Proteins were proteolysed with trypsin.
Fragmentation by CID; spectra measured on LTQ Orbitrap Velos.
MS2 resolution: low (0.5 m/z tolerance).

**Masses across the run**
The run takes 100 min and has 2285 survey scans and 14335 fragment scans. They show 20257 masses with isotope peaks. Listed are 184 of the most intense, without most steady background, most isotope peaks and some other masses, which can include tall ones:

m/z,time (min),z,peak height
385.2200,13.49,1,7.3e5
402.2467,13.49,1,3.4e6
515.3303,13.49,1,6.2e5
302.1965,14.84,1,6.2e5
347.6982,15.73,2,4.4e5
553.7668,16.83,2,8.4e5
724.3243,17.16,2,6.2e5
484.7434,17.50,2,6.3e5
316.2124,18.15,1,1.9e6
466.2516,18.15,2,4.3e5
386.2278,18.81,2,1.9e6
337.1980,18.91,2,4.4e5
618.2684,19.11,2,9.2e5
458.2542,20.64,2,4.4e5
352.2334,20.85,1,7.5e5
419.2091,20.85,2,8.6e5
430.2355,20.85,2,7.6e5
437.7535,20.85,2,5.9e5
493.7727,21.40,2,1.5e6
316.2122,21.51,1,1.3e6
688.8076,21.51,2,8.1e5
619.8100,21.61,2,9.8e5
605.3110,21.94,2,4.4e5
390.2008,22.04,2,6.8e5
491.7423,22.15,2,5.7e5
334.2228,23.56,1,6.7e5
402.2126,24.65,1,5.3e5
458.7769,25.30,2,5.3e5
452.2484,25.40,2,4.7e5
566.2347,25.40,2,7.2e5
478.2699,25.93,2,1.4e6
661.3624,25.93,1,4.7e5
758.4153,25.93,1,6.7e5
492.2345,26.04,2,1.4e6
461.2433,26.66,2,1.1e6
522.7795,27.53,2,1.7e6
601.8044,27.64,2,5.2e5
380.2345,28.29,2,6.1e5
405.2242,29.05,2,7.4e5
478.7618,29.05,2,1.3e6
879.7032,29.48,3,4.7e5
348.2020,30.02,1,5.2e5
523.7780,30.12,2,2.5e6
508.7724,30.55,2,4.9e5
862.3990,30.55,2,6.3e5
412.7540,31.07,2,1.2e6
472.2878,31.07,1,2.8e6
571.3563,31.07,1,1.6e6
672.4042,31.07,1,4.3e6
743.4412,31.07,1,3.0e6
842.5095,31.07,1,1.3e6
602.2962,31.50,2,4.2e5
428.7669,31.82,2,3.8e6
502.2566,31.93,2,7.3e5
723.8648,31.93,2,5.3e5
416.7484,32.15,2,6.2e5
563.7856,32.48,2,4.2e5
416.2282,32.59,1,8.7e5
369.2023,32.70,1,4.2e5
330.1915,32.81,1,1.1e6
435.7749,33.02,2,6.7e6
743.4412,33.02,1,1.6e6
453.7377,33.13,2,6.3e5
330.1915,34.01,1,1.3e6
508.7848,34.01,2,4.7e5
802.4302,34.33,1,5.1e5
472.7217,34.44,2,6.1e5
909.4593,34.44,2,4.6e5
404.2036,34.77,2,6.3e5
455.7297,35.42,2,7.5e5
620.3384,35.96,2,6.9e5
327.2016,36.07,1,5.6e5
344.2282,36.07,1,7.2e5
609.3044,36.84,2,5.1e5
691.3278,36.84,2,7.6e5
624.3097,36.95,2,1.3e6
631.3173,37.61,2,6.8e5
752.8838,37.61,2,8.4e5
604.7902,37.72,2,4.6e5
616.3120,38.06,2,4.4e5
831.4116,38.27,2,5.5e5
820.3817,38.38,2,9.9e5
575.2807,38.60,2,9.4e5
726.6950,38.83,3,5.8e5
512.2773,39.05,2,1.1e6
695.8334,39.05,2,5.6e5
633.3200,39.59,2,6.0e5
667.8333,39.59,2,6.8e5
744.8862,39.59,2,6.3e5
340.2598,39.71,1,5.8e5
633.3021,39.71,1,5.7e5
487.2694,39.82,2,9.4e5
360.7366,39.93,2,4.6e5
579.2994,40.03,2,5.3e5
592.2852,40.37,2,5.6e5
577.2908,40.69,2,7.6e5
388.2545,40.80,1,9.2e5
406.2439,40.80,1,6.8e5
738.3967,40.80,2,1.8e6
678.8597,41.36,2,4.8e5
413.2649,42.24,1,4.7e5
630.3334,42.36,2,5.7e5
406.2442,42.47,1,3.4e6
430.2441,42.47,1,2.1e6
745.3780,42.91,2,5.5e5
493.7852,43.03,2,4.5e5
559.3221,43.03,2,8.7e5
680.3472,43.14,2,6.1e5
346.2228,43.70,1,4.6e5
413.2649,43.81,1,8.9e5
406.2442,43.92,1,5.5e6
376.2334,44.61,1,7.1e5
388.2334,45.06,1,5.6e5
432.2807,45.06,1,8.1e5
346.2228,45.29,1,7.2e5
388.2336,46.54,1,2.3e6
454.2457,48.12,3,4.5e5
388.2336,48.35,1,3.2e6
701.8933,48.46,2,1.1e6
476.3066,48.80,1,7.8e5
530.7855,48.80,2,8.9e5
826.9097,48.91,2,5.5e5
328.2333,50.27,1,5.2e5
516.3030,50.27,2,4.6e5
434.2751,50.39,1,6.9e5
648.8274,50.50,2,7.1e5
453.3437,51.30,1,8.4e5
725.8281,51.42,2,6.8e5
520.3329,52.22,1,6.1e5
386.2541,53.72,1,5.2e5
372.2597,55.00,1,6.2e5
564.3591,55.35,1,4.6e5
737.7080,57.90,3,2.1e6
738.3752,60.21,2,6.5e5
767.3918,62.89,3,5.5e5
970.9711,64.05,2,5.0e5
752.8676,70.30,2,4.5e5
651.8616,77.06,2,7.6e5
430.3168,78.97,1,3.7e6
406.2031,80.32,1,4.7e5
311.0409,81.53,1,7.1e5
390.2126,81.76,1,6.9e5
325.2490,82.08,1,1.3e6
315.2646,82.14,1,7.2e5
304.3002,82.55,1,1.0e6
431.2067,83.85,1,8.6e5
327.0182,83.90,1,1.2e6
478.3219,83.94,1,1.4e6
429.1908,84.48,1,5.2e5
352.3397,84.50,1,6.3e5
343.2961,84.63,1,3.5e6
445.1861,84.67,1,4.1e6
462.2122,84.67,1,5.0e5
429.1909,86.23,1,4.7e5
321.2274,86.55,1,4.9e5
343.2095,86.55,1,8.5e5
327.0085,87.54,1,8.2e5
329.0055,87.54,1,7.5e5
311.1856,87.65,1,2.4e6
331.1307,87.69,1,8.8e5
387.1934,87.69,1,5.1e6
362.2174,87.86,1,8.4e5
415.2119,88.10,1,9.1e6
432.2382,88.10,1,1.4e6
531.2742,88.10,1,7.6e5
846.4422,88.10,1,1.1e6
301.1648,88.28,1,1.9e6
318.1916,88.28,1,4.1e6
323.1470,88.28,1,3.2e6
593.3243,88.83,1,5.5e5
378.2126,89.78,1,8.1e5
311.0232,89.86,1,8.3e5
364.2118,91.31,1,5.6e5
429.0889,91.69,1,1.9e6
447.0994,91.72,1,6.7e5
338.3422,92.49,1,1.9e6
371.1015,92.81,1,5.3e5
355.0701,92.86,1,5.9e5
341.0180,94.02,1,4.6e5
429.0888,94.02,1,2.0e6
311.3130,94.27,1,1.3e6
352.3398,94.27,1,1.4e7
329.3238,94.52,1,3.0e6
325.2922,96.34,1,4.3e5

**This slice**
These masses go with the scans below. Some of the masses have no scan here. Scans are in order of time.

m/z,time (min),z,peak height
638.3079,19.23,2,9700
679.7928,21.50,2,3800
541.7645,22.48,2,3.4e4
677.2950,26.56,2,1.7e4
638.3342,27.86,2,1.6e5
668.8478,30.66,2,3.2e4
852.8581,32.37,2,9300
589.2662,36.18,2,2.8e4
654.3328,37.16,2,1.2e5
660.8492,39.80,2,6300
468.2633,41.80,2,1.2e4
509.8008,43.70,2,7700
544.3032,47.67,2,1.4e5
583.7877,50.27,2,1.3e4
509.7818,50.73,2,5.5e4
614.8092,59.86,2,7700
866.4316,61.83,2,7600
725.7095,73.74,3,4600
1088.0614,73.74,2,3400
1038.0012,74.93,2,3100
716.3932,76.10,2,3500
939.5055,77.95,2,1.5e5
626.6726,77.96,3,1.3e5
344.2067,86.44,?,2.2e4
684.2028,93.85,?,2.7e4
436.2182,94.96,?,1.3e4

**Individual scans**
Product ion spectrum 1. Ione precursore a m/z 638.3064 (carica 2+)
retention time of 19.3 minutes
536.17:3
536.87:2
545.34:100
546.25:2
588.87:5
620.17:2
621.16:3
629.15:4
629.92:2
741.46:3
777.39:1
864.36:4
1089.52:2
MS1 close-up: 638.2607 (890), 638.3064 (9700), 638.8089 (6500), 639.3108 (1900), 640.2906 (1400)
Hits:
* VSPQSSDAEVEK (fairly confident, 90%)
Interpreted peaks:
ion	m/z
y10-H2O++	536.17
y10++	545.34
y11++	588.87
y7+	777.39
y8+	864.36
y10+	1089.52

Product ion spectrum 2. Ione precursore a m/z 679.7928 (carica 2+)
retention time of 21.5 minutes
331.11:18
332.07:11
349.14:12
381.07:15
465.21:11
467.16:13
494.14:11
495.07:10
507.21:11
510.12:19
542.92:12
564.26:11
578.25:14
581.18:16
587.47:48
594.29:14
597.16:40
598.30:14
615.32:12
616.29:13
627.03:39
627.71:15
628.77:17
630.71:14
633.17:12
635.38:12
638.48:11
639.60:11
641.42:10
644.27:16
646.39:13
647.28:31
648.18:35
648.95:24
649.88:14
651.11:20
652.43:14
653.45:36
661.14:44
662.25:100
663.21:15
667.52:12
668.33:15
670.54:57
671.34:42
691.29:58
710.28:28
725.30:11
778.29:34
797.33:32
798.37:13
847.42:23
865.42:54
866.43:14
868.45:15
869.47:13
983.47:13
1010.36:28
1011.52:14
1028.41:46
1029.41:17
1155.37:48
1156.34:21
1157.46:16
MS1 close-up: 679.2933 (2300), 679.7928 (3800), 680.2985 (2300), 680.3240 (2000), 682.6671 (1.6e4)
Hits:
* TTGDDASLSESM(+15.99)K picked at isotope +1 (confident, 99%)
Interpreted peaks:
ion	m/z
y3+	381.07
y4+	510.12
y11++	578.25
y5+	597.16
y5+ isotope	598.30
y12++	628.77
b7+	648.18
parent-H2O++	670.54
y6+	710.28
y7+	797.33
y7+ isotope	798.37
y8+	868.45
y9+	983.47
y11+	1155.37
y11+ isotope	1156.34

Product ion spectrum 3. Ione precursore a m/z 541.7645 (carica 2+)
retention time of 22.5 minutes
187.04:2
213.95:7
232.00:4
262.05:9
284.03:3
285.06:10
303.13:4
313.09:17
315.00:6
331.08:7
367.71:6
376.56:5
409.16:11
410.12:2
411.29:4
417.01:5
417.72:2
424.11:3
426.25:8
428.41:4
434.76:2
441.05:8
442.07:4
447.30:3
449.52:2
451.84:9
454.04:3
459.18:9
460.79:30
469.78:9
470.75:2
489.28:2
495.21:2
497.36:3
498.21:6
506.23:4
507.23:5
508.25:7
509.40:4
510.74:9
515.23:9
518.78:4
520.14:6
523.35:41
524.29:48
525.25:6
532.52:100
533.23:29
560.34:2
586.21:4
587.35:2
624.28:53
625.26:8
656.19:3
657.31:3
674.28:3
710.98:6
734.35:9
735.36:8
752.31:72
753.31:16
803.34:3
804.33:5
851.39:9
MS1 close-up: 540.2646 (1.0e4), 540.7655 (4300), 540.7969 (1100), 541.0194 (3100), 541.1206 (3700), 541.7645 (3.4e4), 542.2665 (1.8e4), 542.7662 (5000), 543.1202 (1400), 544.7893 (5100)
Hits:
* SGSVQTNFSR (confident, 99%)
Interpreted peaks:
ion	m/z
b3-H2O+	213.95
b3+	232.00
y2+	262.05
a4+	303.13
b4-H2O+	313.09
b4+	331.08
y3+	409.16
y3+ isotope	410.12
b5+	459.18
y8-H2O++	460.79
y8++	469.78
y4-NH3+	506.23
y4+	523.35
parent-H2O++	532.52
b6+	560.34
y5+	624.28
y5+ isotope	625.26
b7-H2O+	656.19
b7-NH3+	657.31
b7+	674.28
y6-H2O+	734.35
y6+	752.31
y6+ isotope	753.31
b8-H2O+	803.34
b8-NH3+	804.33
y7+	851.39

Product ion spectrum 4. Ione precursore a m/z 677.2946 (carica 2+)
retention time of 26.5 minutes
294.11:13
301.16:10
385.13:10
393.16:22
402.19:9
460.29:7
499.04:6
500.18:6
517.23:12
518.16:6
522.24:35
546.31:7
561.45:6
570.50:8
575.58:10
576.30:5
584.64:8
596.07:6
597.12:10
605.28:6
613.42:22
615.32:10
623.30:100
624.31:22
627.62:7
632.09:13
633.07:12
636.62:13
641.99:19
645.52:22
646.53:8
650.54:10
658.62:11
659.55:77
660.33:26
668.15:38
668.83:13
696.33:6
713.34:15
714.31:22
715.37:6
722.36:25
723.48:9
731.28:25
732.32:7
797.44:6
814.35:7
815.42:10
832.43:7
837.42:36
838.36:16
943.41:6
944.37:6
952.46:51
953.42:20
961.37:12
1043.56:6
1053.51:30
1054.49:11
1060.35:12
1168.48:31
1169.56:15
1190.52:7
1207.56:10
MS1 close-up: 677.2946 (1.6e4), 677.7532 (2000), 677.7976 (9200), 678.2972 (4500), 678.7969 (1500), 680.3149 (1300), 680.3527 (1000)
Hits:
* ANDTDDVTEVM(+15.99)K (confident, 99%)
Interpreted peaks:
ion	m/z
y2+	294.11
b3+	301.16
b4-NH3+	385.13
y3+	393.16
b4+	402.19
b5-H2O+	499.04
b5+	517.23
b5+ isotope	518.16
y4+	522.24
y5-H2O+	605.28
y5+	623.30
y5+ isotope	624.31
b6+	632.09
y11++	641.99
parent-H2O++	668.15
b7-H2O+	713.34
b7-NH3+	714.31
b7-NH3+ isotope	715.37
y6+	722.36
y6+ isotope	723.48
b7+	731.28
b7+ isotope	732.32
b8-H2O+	814.35
b8+	832.43
y7+	837.42
y7+ isotope	838.36
b9-H2O+	943.41
y8+	952.46
y8+ isotope	953.42
b9+	961.37
y9+	1053.51
y9+ isotope	1054.49
b10+	1060.35
y10+	1168.48
y10+ isotope	1169.56
b11-NH3+	1190.52
b11+	1207.56

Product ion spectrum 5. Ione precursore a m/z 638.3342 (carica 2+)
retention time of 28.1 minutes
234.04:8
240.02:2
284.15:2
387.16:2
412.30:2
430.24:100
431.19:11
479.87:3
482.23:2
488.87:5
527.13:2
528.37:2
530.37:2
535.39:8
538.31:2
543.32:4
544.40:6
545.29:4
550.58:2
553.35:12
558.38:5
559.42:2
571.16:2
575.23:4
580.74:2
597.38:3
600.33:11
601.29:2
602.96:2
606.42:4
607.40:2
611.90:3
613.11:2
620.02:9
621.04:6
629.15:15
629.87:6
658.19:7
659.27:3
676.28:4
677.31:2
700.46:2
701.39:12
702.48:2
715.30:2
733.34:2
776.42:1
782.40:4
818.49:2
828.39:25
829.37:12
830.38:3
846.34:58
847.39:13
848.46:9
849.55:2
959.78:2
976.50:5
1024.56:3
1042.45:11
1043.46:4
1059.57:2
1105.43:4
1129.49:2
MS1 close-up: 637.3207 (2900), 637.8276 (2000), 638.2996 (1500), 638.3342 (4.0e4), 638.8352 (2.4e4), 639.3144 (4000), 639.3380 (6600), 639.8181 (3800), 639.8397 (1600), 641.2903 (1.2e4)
Hits:
* AVEQM(+15.99)TGIPVSK (confident, 99%)
Interpreted peaks:
ion	m/z
y2+	234.04
y4-H2O+	412.30
y4+	430.24
y4+ isotope	431.19
y9++	488.87
y5+	543.32
y10++	553.35
b5+	575.23
y6+	600.33
y6+ isotope	601.29
parent-H2O++	629.15
b6-H2O+	658.19
b6+	676.28
b6+ isotope	677.31
y7+	701.39
y7+ isotope	702.48
b7-H2O+	715.30
b8-H2O+	828.39
b8+	846.34
b8+ isotope	847.39
y8+	848.46
y8+ isotope	849.55
y9+	976.50
b10-H2O+	1024.56
b10+	1042.45
b10+ isotope	1043.46
y10+	1105.43
b11+	1129.49

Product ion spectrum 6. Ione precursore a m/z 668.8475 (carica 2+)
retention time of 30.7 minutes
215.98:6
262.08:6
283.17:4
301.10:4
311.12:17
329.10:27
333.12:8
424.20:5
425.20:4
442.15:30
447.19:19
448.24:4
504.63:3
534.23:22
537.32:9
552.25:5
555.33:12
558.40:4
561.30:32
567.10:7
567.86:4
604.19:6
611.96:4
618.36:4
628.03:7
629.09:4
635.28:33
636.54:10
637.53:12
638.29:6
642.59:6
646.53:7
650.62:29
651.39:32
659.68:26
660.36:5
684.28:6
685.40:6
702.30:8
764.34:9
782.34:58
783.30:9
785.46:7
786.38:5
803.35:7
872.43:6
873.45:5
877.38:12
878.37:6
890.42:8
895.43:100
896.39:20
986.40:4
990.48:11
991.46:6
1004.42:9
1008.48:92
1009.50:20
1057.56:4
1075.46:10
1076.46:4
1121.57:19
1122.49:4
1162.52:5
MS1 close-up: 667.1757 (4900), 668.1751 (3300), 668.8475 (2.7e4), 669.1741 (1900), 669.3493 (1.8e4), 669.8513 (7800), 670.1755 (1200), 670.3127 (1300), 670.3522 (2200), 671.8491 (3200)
Hits:
* NTIIIM(+15.99)TSNASR (confident, 99%)
Interpreted peaks:
ion	m/z
b2+	215.98
y2+	262.08
a3+	301.10
b3-H2O+	311.12
b3+	329.10
y3+	333.12
b4-H2O+	424.20
b4+	442.15
y4+	447.19
y5+	534.23
b5-H2O+	537.32
b5+	555.33
y10++	561.30
y11++	611.96
y6+	635.28
parent-H2O++	659.68
b6-H2O+	684.28
b6+	702.30
y7-H2O+	764.34
y7+	782.34
y7+ isotope	783.30
b7-H2O+	785.46
b7+	803.35
b8-H2O+	872.43
y8-H2O+	877.38
b8+	890.42
y8+	895.43
y8+ isotope	896.39
b9-H2O+	986.40
y9-H2O+	990.48
b9+	1004.42
y9+	1008.48
y9+ isotope	1009.50
b10-H2O+	1057.56
b10+	1075.46
b10+ isotope	1076.46
y10+	1121.57
y10+ isotope	1122.49
b11+	1162.52

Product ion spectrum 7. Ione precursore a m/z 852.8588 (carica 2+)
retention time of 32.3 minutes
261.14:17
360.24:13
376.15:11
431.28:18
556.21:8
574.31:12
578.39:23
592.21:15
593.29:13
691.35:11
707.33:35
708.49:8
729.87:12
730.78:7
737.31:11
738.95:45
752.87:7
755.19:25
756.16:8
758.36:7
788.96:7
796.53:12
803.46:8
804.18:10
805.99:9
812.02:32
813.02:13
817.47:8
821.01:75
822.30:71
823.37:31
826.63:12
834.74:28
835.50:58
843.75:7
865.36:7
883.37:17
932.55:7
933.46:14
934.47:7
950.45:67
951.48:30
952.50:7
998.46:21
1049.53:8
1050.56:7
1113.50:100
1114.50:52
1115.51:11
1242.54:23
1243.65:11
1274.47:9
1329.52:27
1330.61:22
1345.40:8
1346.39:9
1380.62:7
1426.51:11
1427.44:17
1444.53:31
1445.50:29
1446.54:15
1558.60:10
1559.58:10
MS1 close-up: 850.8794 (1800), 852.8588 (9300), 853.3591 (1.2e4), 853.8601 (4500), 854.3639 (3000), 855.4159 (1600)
Hits:
* LDM(+15.99)SEYQDEM(+15.99)AVNK (confident, 99%)
Interpreted peaks:
ion	m/z
y2+	261.14
y3+	360.24
b3+	376.15
y4+	431.28
b5-H2O+	574.31
y5+	578.39
b5+	592.21
y6+	707.33
y6+ isotope	708.49
y12-H2O++	729.87
b6-H2O+	737.31
y12++	738.95
b6+	755.19
b6+ isotope	756.16
y13++	796.53
y7+	822.30
y7+ isotope	823.37
parent-H2O++	843.75
b7-H2O+	865.36
b7+	883.37
y8-H2O+	932.55
y8-NH3+	933.46
y8-NH3+ isotope	934.47
y8+	950.45
y8+ isotope	951.48
b8+	998.46
y9+	1113.50
y9+ isotope	1114.50
y10+	1242.54
y10+ isotope	1243.65
b10+	1274.47
y11+	1329.52
y11+ isotope	1330.61
b11+	1345.40
b12-H2O+	1426.51
b12-NH3+	1427.44
b12+	1444.53
b12+ isotope	1445.50
b13+	1558.60
b13+ isotope	1559.58

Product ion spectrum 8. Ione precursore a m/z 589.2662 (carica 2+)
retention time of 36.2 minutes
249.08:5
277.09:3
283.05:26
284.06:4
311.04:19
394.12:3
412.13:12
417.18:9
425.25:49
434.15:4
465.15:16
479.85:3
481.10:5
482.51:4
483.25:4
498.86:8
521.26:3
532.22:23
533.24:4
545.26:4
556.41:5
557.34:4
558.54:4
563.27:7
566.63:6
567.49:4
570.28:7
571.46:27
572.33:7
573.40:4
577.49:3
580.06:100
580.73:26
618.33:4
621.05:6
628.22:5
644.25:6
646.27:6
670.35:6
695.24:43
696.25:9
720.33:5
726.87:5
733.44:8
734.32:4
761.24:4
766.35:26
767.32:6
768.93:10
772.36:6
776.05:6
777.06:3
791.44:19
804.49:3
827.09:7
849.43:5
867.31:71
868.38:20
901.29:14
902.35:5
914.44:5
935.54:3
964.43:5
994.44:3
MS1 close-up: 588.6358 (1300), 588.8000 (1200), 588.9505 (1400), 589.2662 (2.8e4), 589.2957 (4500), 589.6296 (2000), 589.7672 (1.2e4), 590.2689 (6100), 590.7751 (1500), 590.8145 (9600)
Hits:
* YFTAYDANGR (confident, 99%)
Interpreted peaks:
ion	m/z
a2+	283.05
b2+	311.04
b3-H2O+	394.12
b3+	412.13
y4+	417.18
y8-H2O++	425.25
y8++	434.15
b4-H2O+	465.15
b4+	483.25
y5+	532.22
y5+ isotope	533.24
parent-H2O++	580.06
b5-H2O+	628.22
b5+	646.27
y6+	695.24
y6+ isotope	696.25
b6+	761.24
y7+	766.35
y7+ isotope	767.32
y8-H2O+	849.43
y8+	867.31
y8+ isotope	868.38

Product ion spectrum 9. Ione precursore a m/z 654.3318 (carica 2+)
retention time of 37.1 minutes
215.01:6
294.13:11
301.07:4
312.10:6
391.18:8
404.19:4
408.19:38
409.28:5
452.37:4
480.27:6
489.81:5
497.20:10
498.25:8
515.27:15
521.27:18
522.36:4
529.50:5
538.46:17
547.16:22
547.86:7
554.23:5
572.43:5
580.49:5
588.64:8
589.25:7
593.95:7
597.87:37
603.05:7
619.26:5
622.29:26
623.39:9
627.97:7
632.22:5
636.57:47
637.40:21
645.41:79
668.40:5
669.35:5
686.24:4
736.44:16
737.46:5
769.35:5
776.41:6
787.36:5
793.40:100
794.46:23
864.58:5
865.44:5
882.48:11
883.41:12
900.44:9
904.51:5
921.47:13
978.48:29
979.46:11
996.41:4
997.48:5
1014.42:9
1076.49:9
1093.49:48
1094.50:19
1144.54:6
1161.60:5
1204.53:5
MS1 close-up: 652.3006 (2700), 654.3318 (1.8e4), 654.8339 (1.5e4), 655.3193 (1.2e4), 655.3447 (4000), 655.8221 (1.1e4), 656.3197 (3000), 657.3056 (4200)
Hits:
* LTDGQGNTINFK (confident, 99%)
Interpreted peaks:
ion	m/z
b2+	215.01
y2+	294.13
b3-H2O+	312.10
y3-NH3+	391.18
y3+	408.19
y3+ isotope	409.28
y9++	489.81
b5-H2O+	497.20
b5+	515.27
y4+	521.27
y4+ isotope	522.36
y10-H2O++	538.46
y10++	547.16
b6-H2O+	554.23
y11++	597.87
y5+	622.29
y5+ isotope	623.39
parent-H2O++	645.41
b7-H2O+	668.40
b7-NH3+	669.35
b7+	686.24
y6+	736.44
y6+ isotope	737.46
b8-H2O+	769.35
y7-NH3+	776.41
b8+	787.36
y7+	793.40
y7+ isotope	794.46
b9-H2O+	882.48
b9-NH3+	883.41
b9+	900.44
y8-NH3+	904.51
y8+	921.47
y9+	978.48
y9+ isotope	979.46
b10-H2O+	996.41
b10-NH3+	997.48
b10+	1014.42
y10-NH3+	1076.49
y10+	1093.49
y10+ isotope	1094.50
b11-NH3+	1144.54
b11+	1161.60

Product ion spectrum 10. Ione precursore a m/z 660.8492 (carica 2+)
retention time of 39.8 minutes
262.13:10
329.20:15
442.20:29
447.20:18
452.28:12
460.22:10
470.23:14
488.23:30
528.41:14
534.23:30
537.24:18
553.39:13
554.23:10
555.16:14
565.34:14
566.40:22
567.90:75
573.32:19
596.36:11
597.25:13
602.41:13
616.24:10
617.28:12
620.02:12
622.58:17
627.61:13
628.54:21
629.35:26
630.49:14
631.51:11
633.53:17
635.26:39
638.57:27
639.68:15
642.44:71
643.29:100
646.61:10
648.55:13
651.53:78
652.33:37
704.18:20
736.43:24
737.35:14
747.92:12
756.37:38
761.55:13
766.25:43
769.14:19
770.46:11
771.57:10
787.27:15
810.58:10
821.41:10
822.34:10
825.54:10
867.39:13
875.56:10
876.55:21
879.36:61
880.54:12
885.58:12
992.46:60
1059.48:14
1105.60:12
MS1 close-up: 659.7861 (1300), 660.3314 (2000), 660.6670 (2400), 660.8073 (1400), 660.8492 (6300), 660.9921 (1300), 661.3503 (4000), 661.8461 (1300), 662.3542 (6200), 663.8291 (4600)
Against scan 6, the neutral mass is about 16.00 Da lighter. The peaks in common include scan 6's b3+, b4+, b5+, y2+, y4+, y5+ and y6+. Moved by the same mass: scan 6's b10+ to 1059.48, y7+ to 766.25, y8+ to 879.36, y9+ to 992.46, y10+ to 1105.60.
Hits:
* NTIIIMTSNASR (confident, 99%)
Interpreted peaks:
ion	m/z
y2+	262.13
b3+	329.20
b4+	442.20
y4+	447.20
y5+	534.23
b5-H2O+	537.24
y10++	553.39
b5+	555.16
y6-H2O+	617.28
y6+	635.26
parent-H2O++	651.53
y7+	766.25
b7-NH3+	770.46
y8+	879.36
y8+ isotope	880.54
y9+	992.46
b10+	1059.48
y10+	1105.60

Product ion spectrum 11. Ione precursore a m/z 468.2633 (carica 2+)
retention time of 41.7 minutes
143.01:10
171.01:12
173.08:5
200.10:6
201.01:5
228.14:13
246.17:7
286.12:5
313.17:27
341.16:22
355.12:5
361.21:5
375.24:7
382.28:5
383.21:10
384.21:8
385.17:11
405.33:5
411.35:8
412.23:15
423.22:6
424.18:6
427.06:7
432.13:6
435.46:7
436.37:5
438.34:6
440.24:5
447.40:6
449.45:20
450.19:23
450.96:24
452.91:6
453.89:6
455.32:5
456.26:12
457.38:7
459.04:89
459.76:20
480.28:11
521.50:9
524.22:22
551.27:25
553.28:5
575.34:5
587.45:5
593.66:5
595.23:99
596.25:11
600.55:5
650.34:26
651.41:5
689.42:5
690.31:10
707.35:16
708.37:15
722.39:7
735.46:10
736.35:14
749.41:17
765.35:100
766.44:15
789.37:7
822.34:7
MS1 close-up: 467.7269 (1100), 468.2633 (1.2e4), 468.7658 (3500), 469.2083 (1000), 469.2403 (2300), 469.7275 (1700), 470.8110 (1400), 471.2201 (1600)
Hits:
* GLGIAYDVK (confident, 99%)
Interpreted peaks:
ion	m/z
a2+	143.01
b2+	171.01
a3+	200.10
b3+ or y2-H2O+	228.14
y2+	246.17
a4+	313.17
b4+	341.16
y3+	361.21
y7++	383.21
b5+	412.23
parent-H2O++	459.04
y4+	524.22
b6+	575.34
y5+	595.23
y5+ isotope	596.25
b7+	690.31
y6+	708.37
y7+	765.35
y7+ isotope	766.44
b8+	789.37

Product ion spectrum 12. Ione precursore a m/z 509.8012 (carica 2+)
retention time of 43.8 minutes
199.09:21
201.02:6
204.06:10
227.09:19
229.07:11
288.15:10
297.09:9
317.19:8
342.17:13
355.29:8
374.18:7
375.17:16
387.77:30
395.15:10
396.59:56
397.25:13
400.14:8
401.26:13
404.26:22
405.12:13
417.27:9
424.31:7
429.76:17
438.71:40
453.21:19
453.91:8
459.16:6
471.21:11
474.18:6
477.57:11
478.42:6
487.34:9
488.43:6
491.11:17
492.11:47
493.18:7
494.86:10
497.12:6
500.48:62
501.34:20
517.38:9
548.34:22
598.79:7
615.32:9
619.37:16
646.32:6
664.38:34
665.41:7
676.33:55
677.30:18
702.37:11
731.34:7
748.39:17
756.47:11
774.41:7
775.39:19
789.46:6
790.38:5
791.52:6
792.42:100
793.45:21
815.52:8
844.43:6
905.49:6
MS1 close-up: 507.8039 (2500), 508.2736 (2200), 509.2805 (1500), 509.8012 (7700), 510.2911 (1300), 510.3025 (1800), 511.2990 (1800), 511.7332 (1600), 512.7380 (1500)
Hits:
* LLQM(+15.99)LSLGK (confident, 99%)
Interpreted peaks:
ion	m/z
a2+	199.09
y2+	204.06
b2+	227.09
y3+	317.19
b3+	355.29
y7++	396.59
y4+	404.26
a4+	474.18
parent-H2O++	500.48
y5+	517.38
b5+	615.32
y6-H2O+	646.32
y6+	664.38
y6+ isotope	665.41
b6+	702.37
y7-H2O+	774.41
y7-NH3+	775.39
y7+	792.42
y7+ isotope	793.45
b7+	815.52
a8+	844.43
y8+	905.49

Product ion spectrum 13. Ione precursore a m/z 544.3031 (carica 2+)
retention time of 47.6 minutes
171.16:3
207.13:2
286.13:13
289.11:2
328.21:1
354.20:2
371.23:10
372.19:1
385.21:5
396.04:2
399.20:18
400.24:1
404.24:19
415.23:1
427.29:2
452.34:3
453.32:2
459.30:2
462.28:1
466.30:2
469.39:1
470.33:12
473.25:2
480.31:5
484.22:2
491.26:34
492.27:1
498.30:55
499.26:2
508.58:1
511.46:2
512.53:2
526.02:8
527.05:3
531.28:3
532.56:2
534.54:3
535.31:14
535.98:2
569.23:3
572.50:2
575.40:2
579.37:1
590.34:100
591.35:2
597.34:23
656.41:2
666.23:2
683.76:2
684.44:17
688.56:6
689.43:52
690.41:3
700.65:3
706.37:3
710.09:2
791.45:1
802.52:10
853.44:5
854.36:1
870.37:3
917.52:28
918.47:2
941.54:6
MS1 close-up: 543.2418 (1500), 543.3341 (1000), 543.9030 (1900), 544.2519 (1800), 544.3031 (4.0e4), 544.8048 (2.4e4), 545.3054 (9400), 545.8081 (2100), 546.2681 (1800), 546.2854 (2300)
Hits:
* GIDLVVSDAAK (confident, 99%)
Interpreted peaks:
ion	m/z
b2+	171.16
b3+	286.13
a4+	371.23
b4+	399.20
b4+ isotope	400.24
y4+	404.24
y9++	459.30
a5+	470.33
b5-H2O+	480.31
y5+	491.26
y5+ isotope	492.27
b5+	498.30
b5+ isotope	499.26
parent-H2O++	535.31
y6+	590.34
y6+ isotope	591.35
b6+	597.34
b7+	684.44
y7+	689.43
y7+ isotope	690.41
y8+	802.52
b9-NH3+	853.44
b9-NH3+ isotope	854.36
b9+	870.37
y9+	917.52
y9+ isotope	918.47
b10+	941.54

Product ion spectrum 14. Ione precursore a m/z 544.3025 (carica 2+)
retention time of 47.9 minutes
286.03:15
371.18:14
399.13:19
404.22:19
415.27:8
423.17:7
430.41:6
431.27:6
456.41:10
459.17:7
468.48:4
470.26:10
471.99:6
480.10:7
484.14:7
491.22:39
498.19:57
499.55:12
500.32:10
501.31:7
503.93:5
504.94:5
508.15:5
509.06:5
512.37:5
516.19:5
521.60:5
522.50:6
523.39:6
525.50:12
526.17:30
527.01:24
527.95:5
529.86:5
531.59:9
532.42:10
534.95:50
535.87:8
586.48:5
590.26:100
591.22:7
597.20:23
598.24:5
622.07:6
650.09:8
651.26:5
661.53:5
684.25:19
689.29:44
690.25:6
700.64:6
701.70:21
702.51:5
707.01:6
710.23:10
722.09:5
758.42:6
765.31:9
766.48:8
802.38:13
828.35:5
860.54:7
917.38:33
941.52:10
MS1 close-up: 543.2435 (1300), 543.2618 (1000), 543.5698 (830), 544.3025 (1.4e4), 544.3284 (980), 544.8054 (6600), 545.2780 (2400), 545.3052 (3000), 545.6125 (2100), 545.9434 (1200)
Same precursor as scan 13 and at about the same time. The peaks in common include that scan's b10+, y4+, y5+, y6+, y7+, y8+, y9+ and y9++.
Hits:
* GIDLVVSDAAK (confident, 99%)
Interpreted peaks:
ion	m/z
b3+	286.03
a4+	371.18
b4+	399.13
y4+	404.22
y9++	459.17
a5+	470.26
b5-H2O+	480.10
y5+	491.22
b5+	498.19
parent-H2O++	534.95
y6+	590.26
y6+ isotope	591.22
b6+	597.20
b6+ isotope	598.24
b7+	684.25
y7+	689.29
y7+ isotope	690.25
y8+	802.38
y9+	917.38
b10+	941.52

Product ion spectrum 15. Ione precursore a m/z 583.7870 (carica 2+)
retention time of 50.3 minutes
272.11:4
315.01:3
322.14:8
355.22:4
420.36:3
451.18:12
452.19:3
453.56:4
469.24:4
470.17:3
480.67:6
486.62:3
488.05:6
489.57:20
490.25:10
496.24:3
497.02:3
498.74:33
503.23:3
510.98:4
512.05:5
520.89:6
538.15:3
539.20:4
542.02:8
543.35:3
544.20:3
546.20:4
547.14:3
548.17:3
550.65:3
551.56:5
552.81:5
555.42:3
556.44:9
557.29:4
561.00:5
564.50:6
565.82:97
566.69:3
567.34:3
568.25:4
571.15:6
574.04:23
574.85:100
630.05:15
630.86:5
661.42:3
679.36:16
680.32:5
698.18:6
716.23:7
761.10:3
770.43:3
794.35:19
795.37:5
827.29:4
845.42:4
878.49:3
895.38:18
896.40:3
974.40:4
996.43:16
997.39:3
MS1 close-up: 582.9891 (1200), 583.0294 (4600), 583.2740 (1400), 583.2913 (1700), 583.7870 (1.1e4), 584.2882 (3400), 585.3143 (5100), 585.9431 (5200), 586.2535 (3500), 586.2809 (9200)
Hits:
* GLTTDDIEFR (confident, 99%)
Interpreted peaks:
ion	m/z
b3+	272.11
y2+	322.14
b4-H2O+	355.22
y3+	451.18
y3+ isotope	452.19
y8++	498.74
parent-H2O++	574.85
y5+	679.36
y5+ isotope	680.32
b7+	716.23
y6+	794.35
y6+ isotope	795.37
b8-H2O+	827.29
b8+	845.42
y7+	895.38
y7+ isotope	896.40
b9-H2O+	974.40
y8+	996.43
y8+ isotope	997.39

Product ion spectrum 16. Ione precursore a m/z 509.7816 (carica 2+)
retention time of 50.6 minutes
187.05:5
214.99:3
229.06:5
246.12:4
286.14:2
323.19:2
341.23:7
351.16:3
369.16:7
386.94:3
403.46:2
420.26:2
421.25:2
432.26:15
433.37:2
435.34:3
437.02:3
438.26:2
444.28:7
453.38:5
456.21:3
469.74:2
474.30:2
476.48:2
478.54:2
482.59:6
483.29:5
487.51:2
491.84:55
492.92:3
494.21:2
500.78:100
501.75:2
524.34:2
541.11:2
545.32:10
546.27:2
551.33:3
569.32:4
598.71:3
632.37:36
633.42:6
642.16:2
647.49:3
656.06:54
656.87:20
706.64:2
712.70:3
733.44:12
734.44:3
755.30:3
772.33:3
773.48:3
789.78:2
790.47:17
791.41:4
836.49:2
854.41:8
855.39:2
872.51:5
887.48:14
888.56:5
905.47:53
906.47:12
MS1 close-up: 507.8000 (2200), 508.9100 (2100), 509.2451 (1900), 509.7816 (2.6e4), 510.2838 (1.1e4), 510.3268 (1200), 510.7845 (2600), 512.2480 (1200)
Hits:
* LN(+0.98)GTSIWVK (confident, 99%)
Interpreted peaks:
ion	m/z
y2+	246.12
b3+	286.14
b4-H2O+	369.16
y3+	432.26
y3+ isotope	433.37
b5-H2O+	456.21
b5+	474.30
parent-H2O++	500.78
y4+	545.32
y4+ isotope	546.27
b6-H2O+	569.32
y5+	632.37
y5+ isotope	633.42
y6+	733.44
y6+ isotope	734.44
b7-H2O+	755.30
y7-H2O+	772.33
y7+	790.47
y7+ isotope	791.41
b8-H2O+	854.41
b8+	872.51
y8-H2O+	887.48
y8-H2O+ isotope	888.56
y8+	905.47
y8+ isotope	906.47

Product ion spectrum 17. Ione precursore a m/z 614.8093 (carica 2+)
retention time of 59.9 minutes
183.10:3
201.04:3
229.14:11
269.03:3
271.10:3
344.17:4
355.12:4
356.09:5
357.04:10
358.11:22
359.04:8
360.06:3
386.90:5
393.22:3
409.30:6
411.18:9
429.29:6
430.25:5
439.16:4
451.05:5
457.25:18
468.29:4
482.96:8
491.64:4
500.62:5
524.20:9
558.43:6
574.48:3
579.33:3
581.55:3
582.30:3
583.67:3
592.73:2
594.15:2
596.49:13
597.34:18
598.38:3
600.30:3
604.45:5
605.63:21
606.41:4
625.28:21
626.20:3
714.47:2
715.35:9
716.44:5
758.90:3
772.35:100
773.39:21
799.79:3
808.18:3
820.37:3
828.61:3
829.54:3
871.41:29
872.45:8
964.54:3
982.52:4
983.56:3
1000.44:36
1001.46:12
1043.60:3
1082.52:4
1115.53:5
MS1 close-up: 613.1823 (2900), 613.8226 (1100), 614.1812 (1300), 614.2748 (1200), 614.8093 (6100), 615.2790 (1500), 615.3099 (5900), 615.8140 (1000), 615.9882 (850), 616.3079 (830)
Hits:
* LDEVFTDYVK (confident, 99%)
Interpreted peaks:
ion	m/z
a2+	201.04
b2+ or y2-NH3+	229.14
b3+	358.11
b3+ isotope	359.04
y3+	409.30
a4+	429.29
b4-H2O+	439.16
b4+	457.25
y4+	524.20
parent-H2O++	605.63
y5+	625.28
y5+ isotope	626.20
y6+	772.35
y6+ isotope	773.39
b7+	820.37
y7+	871.41
y7+ isotope	872.45
y8-H2O+	982.52
y8-H2O+ isotope	983.56
y8+	1000.44
y8+ isotope	1001.46
b9+	1082.52
y9+	1115.53

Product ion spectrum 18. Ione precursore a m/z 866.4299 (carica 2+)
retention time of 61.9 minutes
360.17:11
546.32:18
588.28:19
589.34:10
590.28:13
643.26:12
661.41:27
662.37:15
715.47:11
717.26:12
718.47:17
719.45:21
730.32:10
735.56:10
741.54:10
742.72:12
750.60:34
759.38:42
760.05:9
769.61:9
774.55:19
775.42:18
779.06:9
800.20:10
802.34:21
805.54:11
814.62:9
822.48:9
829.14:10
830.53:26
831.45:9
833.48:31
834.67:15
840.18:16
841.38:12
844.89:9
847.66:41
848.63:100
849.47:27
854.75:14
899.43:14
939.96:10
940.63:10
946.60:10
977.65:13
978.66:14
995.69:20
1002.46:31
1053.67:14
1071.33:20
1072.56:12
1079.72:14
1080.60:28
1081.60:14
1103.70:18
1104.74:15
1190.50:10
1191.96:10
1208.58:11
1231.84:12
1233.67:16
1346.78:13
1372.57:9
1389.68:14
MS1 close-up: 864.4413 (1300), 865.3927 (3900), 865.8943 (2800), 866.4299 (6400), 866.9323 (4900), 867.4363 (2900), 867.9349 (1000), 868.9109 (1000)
Hits:
* DVQGTQTEVLDWNVK (confident, 99%)
Interpreted peaks:
ion	m/z
y3+	360.17
y4+	546.32
y5+	661.41
y5+ isotope	662.37
b7+	730.32
y13-H2O++	750.60
y13++	759.38
y6+	774.55
y8+	1002.46
b10-H2O+	1053.67
y9+	1103.70
y9+ isotope	1104.74
y10+	1231.84
b12+	1372.57
y12+	1389.68

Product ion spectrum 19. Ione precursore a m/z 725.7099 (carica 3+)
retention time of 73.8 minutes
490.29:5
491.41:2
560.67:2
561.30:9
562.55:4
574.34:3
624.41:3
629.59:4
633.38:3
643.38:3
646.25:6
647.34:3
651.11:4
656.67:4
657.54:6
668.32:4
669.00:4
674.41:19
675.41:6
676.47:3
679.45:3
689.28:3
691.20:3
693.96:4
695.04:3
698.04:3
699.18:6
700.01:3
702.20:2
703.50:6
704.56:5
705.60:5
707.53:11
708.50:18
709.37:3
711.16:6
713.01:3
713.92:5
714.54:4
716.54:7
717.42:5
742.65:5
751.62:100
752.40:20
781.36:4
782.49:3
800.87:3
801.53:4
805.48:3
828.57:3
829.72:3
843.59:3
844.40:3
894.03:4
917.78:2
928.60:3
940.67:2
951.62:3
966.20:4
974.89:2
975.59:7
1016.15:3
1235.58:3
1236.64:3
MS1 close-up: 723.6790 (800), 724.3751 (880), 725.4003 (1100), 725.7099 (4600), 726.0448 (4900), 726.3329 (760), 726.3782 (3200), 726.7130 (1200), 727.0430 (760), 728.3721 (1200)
Hits:
* IINSFVPLSEM(+15.99)FGYATTLR (confident, 99%)
Interpreted peaks:
ion	m/z
y4+	490.29
y5+	561.30
b6+	674.41
b6+ isotope	675.41
y6-NH3+	707.53
y13++	751.62
y7+	781.36
y8+	928.60

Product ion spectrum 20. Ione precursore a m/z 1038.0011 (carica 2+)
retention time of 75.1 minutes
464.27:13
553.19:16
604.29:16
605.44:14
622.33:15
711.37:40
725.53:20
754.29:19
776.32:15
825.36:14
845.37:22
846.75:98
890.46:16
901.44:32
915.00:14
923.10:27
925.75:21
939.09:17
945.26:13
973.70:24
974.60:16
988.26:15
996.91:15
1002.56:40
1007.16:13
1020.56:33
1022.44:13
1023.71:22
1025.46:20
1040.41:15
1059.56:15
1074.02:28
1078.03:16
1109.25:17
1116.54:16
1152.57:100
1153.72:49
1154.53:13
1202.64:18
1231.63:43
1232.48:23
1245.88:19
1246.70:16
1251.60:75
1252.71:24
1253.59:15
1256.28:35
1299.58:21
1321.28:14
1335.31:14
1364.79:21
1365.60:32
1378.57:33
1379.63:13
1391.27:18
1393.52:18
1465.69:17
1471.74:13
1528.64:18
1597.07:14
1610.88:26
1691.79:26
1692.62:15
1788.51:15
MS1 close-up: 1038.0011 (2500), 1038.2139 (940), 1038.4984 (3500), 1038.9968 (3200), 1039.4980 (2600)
Hits:
* LVGDYYIVDFNGDGVVDSK (fairly confident, 90%)
Interpreted peaks:
ion	m/z
y6+	604.29
b6+	711.37
y8+	776.32
y9+	890.46
y17-H2O++	923.10
b9-H2O+	1020.56
y11+	1152.57
y11+ isotope	1153.72
y12+	1251.60
y12+ isotope	1252.71
b11+	1299.58
y13+	1364.79
b13+	1471.74
b14+	1528.64

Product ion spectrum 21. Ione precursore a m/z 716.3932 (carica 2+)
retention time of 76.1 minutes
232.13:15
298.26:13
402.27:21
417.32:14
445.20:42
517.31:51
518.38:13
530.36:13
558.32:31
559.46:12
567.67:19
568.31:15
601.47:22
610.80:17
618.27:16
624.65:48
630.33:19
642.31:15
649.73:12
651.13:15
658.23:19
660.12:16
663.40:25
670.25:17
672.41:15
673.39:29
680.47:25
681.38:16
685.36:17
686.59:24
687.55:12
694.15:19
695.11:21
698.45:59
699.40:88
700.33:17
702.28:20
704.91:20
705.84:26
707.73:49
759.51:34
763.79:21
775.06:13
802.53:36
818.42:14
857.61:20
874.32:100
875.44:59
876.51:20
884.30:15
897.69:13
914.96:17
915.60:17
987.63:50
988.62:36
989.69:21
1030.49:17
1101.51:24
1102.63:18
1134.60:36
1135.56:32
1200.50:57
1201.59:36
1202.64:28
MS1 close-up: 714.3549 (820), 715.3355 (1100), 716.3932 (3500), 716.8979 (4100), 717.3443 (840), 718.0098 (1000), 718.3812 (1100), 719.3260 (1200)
Hits:
* AIIFIDEIDAVGR (confident, 99%)
Interpreted peaks:
ion	m/z
y2+	232.13
b3+	298.26
y4+	402.27
a4+	417.32
b4+	445.20
y5+	517.31
y5+ isotope	518.38
a5+	530.36
b5+	558.32
b5+ isotope	559.46
y11++	624.65
y6+	630.33
b6+	673.39
parent-H2O++	707.73
y7+	759.51
b7+	802.53
y8+	874.32
y8+ isotope	875.44
b8+	915.60
y9+	987.63
y9+ isotope	988.62
b9+	1030.49
b10+	1101.51
b10+ isotope	1102.63
y10+	1134.60
y10+ isotope	1135.56
b11+	1200.50
b11+ isotope	1201.59

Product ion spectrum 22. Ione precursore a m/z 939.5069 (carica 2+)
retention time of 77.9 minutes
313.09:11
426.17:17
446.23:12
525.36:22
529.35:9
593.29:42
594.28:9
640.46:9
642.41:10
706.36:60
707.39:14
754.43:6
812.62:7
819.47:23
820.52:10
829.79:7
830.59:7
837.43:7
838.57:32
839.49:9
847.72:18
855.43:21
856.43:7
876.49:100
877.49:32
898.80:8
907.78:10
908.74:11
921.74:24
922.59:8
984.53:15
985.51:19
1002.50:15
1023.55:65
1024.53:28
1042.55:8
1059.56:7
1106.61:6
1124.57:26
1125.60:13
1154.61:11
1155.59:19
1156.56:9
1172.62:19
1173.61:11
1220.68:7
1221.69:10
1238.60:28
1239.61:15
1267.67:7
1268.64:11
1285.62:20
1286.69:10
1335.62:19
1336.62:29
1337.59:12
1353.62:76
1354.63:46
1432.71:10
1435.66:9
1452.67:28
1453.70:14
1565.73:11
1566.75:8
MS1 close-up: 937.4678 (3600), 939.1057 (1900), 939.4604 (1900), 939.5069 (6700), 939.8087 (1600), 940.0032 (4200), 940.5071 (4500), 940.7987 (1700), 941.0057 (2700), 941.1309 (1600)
Hits:
* ALQLVDNTFGLLM(+15.99)EGLK (confident, 99%)
Interpreted peaks:
ion	m/z
b3+	313.09
b4+	426.17
y4+	446.23
b5+	525.36
y5+	593.29
y5+ isotope	594.28
b6+	640.46
y6+	706.36
y6+ isotope	707.39
b7+	754.43
y7+	819.47
y7+ isotope	820.52
b8-H2O+	837.43
y15-H2O++	838.57
b8+	855.43
b8+ isotope	856.43
y8+	876.49
y8+ isotope	877.49
b9-H2O+	984.53
b9-NH3+	985.51
b9+	1002.50
y9+	1023.55
y9+ isotope	1024.53
b10-NH3+	1042.55
b10+	1059.56
y10-H2O+	1106.61
y10+	1124.57
y10+ isotope	1125.60
b11-H2O+	1154.61
b11-NH3+	1155.59
b11-NH3+ isotope	1156.56
b11+	1172.62
b11+ isotope	1173.61
y11-H2O+	1220.68
y11+	1238.60
y11+ isotope	1239.61
b12-H2O+	1267.67
b12-NH3+	1268.64
b12+	1285.62
b12+ isotope	1286.69
y12-H2O+	1335.62
y12-NH3+	1336.62
y12-NH3+ isotope	1337.59
y12+	1353.62
y12+ isotope	1354.63
b13+	1432.71
y13-NH3+	1435.66
y13+	1452.67
y13+ isotope	1453.70
y14+	1565.73
y14+ isotope	1566.75

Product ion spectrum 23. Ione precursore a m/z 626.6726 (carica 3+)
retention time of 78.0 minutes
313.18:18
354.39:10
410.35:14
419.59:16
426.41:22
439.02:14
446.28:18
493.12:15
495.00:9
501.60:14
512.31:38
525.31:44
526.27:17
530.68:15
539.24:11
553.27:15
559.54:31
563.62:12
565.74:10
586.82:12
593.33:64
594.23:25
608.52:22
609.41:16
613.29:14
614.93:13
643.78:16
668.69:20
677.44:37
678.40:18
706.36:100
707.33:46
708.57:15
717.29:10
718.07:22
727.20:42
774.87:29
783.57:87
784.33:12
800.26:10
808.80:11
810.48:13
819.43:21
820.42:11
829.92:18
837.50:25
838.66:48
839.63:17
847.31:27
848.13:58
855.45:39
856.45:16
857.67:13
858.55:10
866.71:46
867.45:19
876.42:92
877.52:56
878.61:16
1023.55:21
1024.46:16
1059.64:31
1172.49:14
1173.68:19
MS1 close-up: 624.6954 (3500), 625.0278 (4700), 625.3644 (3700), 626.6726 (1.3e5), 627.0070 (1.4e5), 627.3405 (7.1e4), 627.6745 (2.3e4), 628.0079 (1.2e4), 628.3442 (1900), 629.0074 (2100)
The same neutral mass as scan 22, in a different charge state and at about the same time. Recurring here: that scan's b8+, b10+, y4+, y5+, y6+, y7+, y8+ and y9+.
Hits:
* ALQLVDNTFGLLM(+15.99)EGLK (confident, 99%)
Interpreted peaks:
ion	m/z
b3+	313.18
y7++	410.35
b4+	426.41
y8++	439.02
y4+	446.28
y9++	512.31
b5+	525.31
b5+ isotope	526.27
b11++	586.82
y5+	593.33
y5+ isotope	594.23
y12++	677.44
y6+	706.36
y6+ isotope	707.33
y13++	727.20
y14++	783.57
y7+	819.43
y7+ isotope	820.42
b8+	855.45
b8+ isotope	856.45
b16++	866.71
y8+	876.42
y8+ isotope	877.52
y9+	1023.55
y9+ isotope	1024.46
b10+	1059.64

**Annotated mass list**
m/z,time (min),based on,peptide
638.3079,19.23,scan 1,VSPQSSDAEVEK
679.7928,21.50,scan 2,TTGDDASLSESM(+15.99)K picked at isotope +1
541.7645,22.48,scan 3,SGSVQTNFSR
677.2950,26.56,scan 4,ANDTDDVTEVM(+15.99)K
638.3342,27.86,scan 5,AVEQM(+15.99)TGIPVSK
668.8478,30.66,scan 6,NTIIIM(+15.99)TSNASR
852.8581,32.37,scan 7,LDM(+15.99)SEYQDEM(+15.99)AVNK
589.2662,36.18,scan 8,YFTAYDANGR
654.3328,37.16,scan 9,LTDGQGNTINFK
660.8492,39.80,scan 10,NTIIIMTSNASR
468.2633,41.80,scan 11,GLGIAYDVK
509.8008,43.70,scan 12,LLQM(+15.99)LSLGK
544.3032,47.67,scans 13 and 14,GIDLVVSDAAK
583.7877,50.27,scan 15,GLTTDDIEFR
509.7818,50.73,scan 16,LN(+0.98)GTSIWVK
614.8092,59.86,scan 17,LDEVFTDYVK
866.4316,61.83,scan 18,DVQGTQTEVLDWNVK
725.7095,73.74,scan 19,IINSFVPLSEM(+15.99)FGYATTLR
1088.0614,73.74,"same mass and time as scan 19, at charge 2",IINSFVPLSEM(+15.99)FGYATTLR
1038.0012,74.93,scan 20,LVGDYYIVDFNGDGVVDSK
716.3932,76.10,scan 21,AIIFIDEIDAVGR
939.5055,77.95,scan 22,ALQLVDNTFGLLM(+15.99)EGLK
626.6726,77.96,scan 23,ALQLVDNTFGLLM(+15.99)EGLK
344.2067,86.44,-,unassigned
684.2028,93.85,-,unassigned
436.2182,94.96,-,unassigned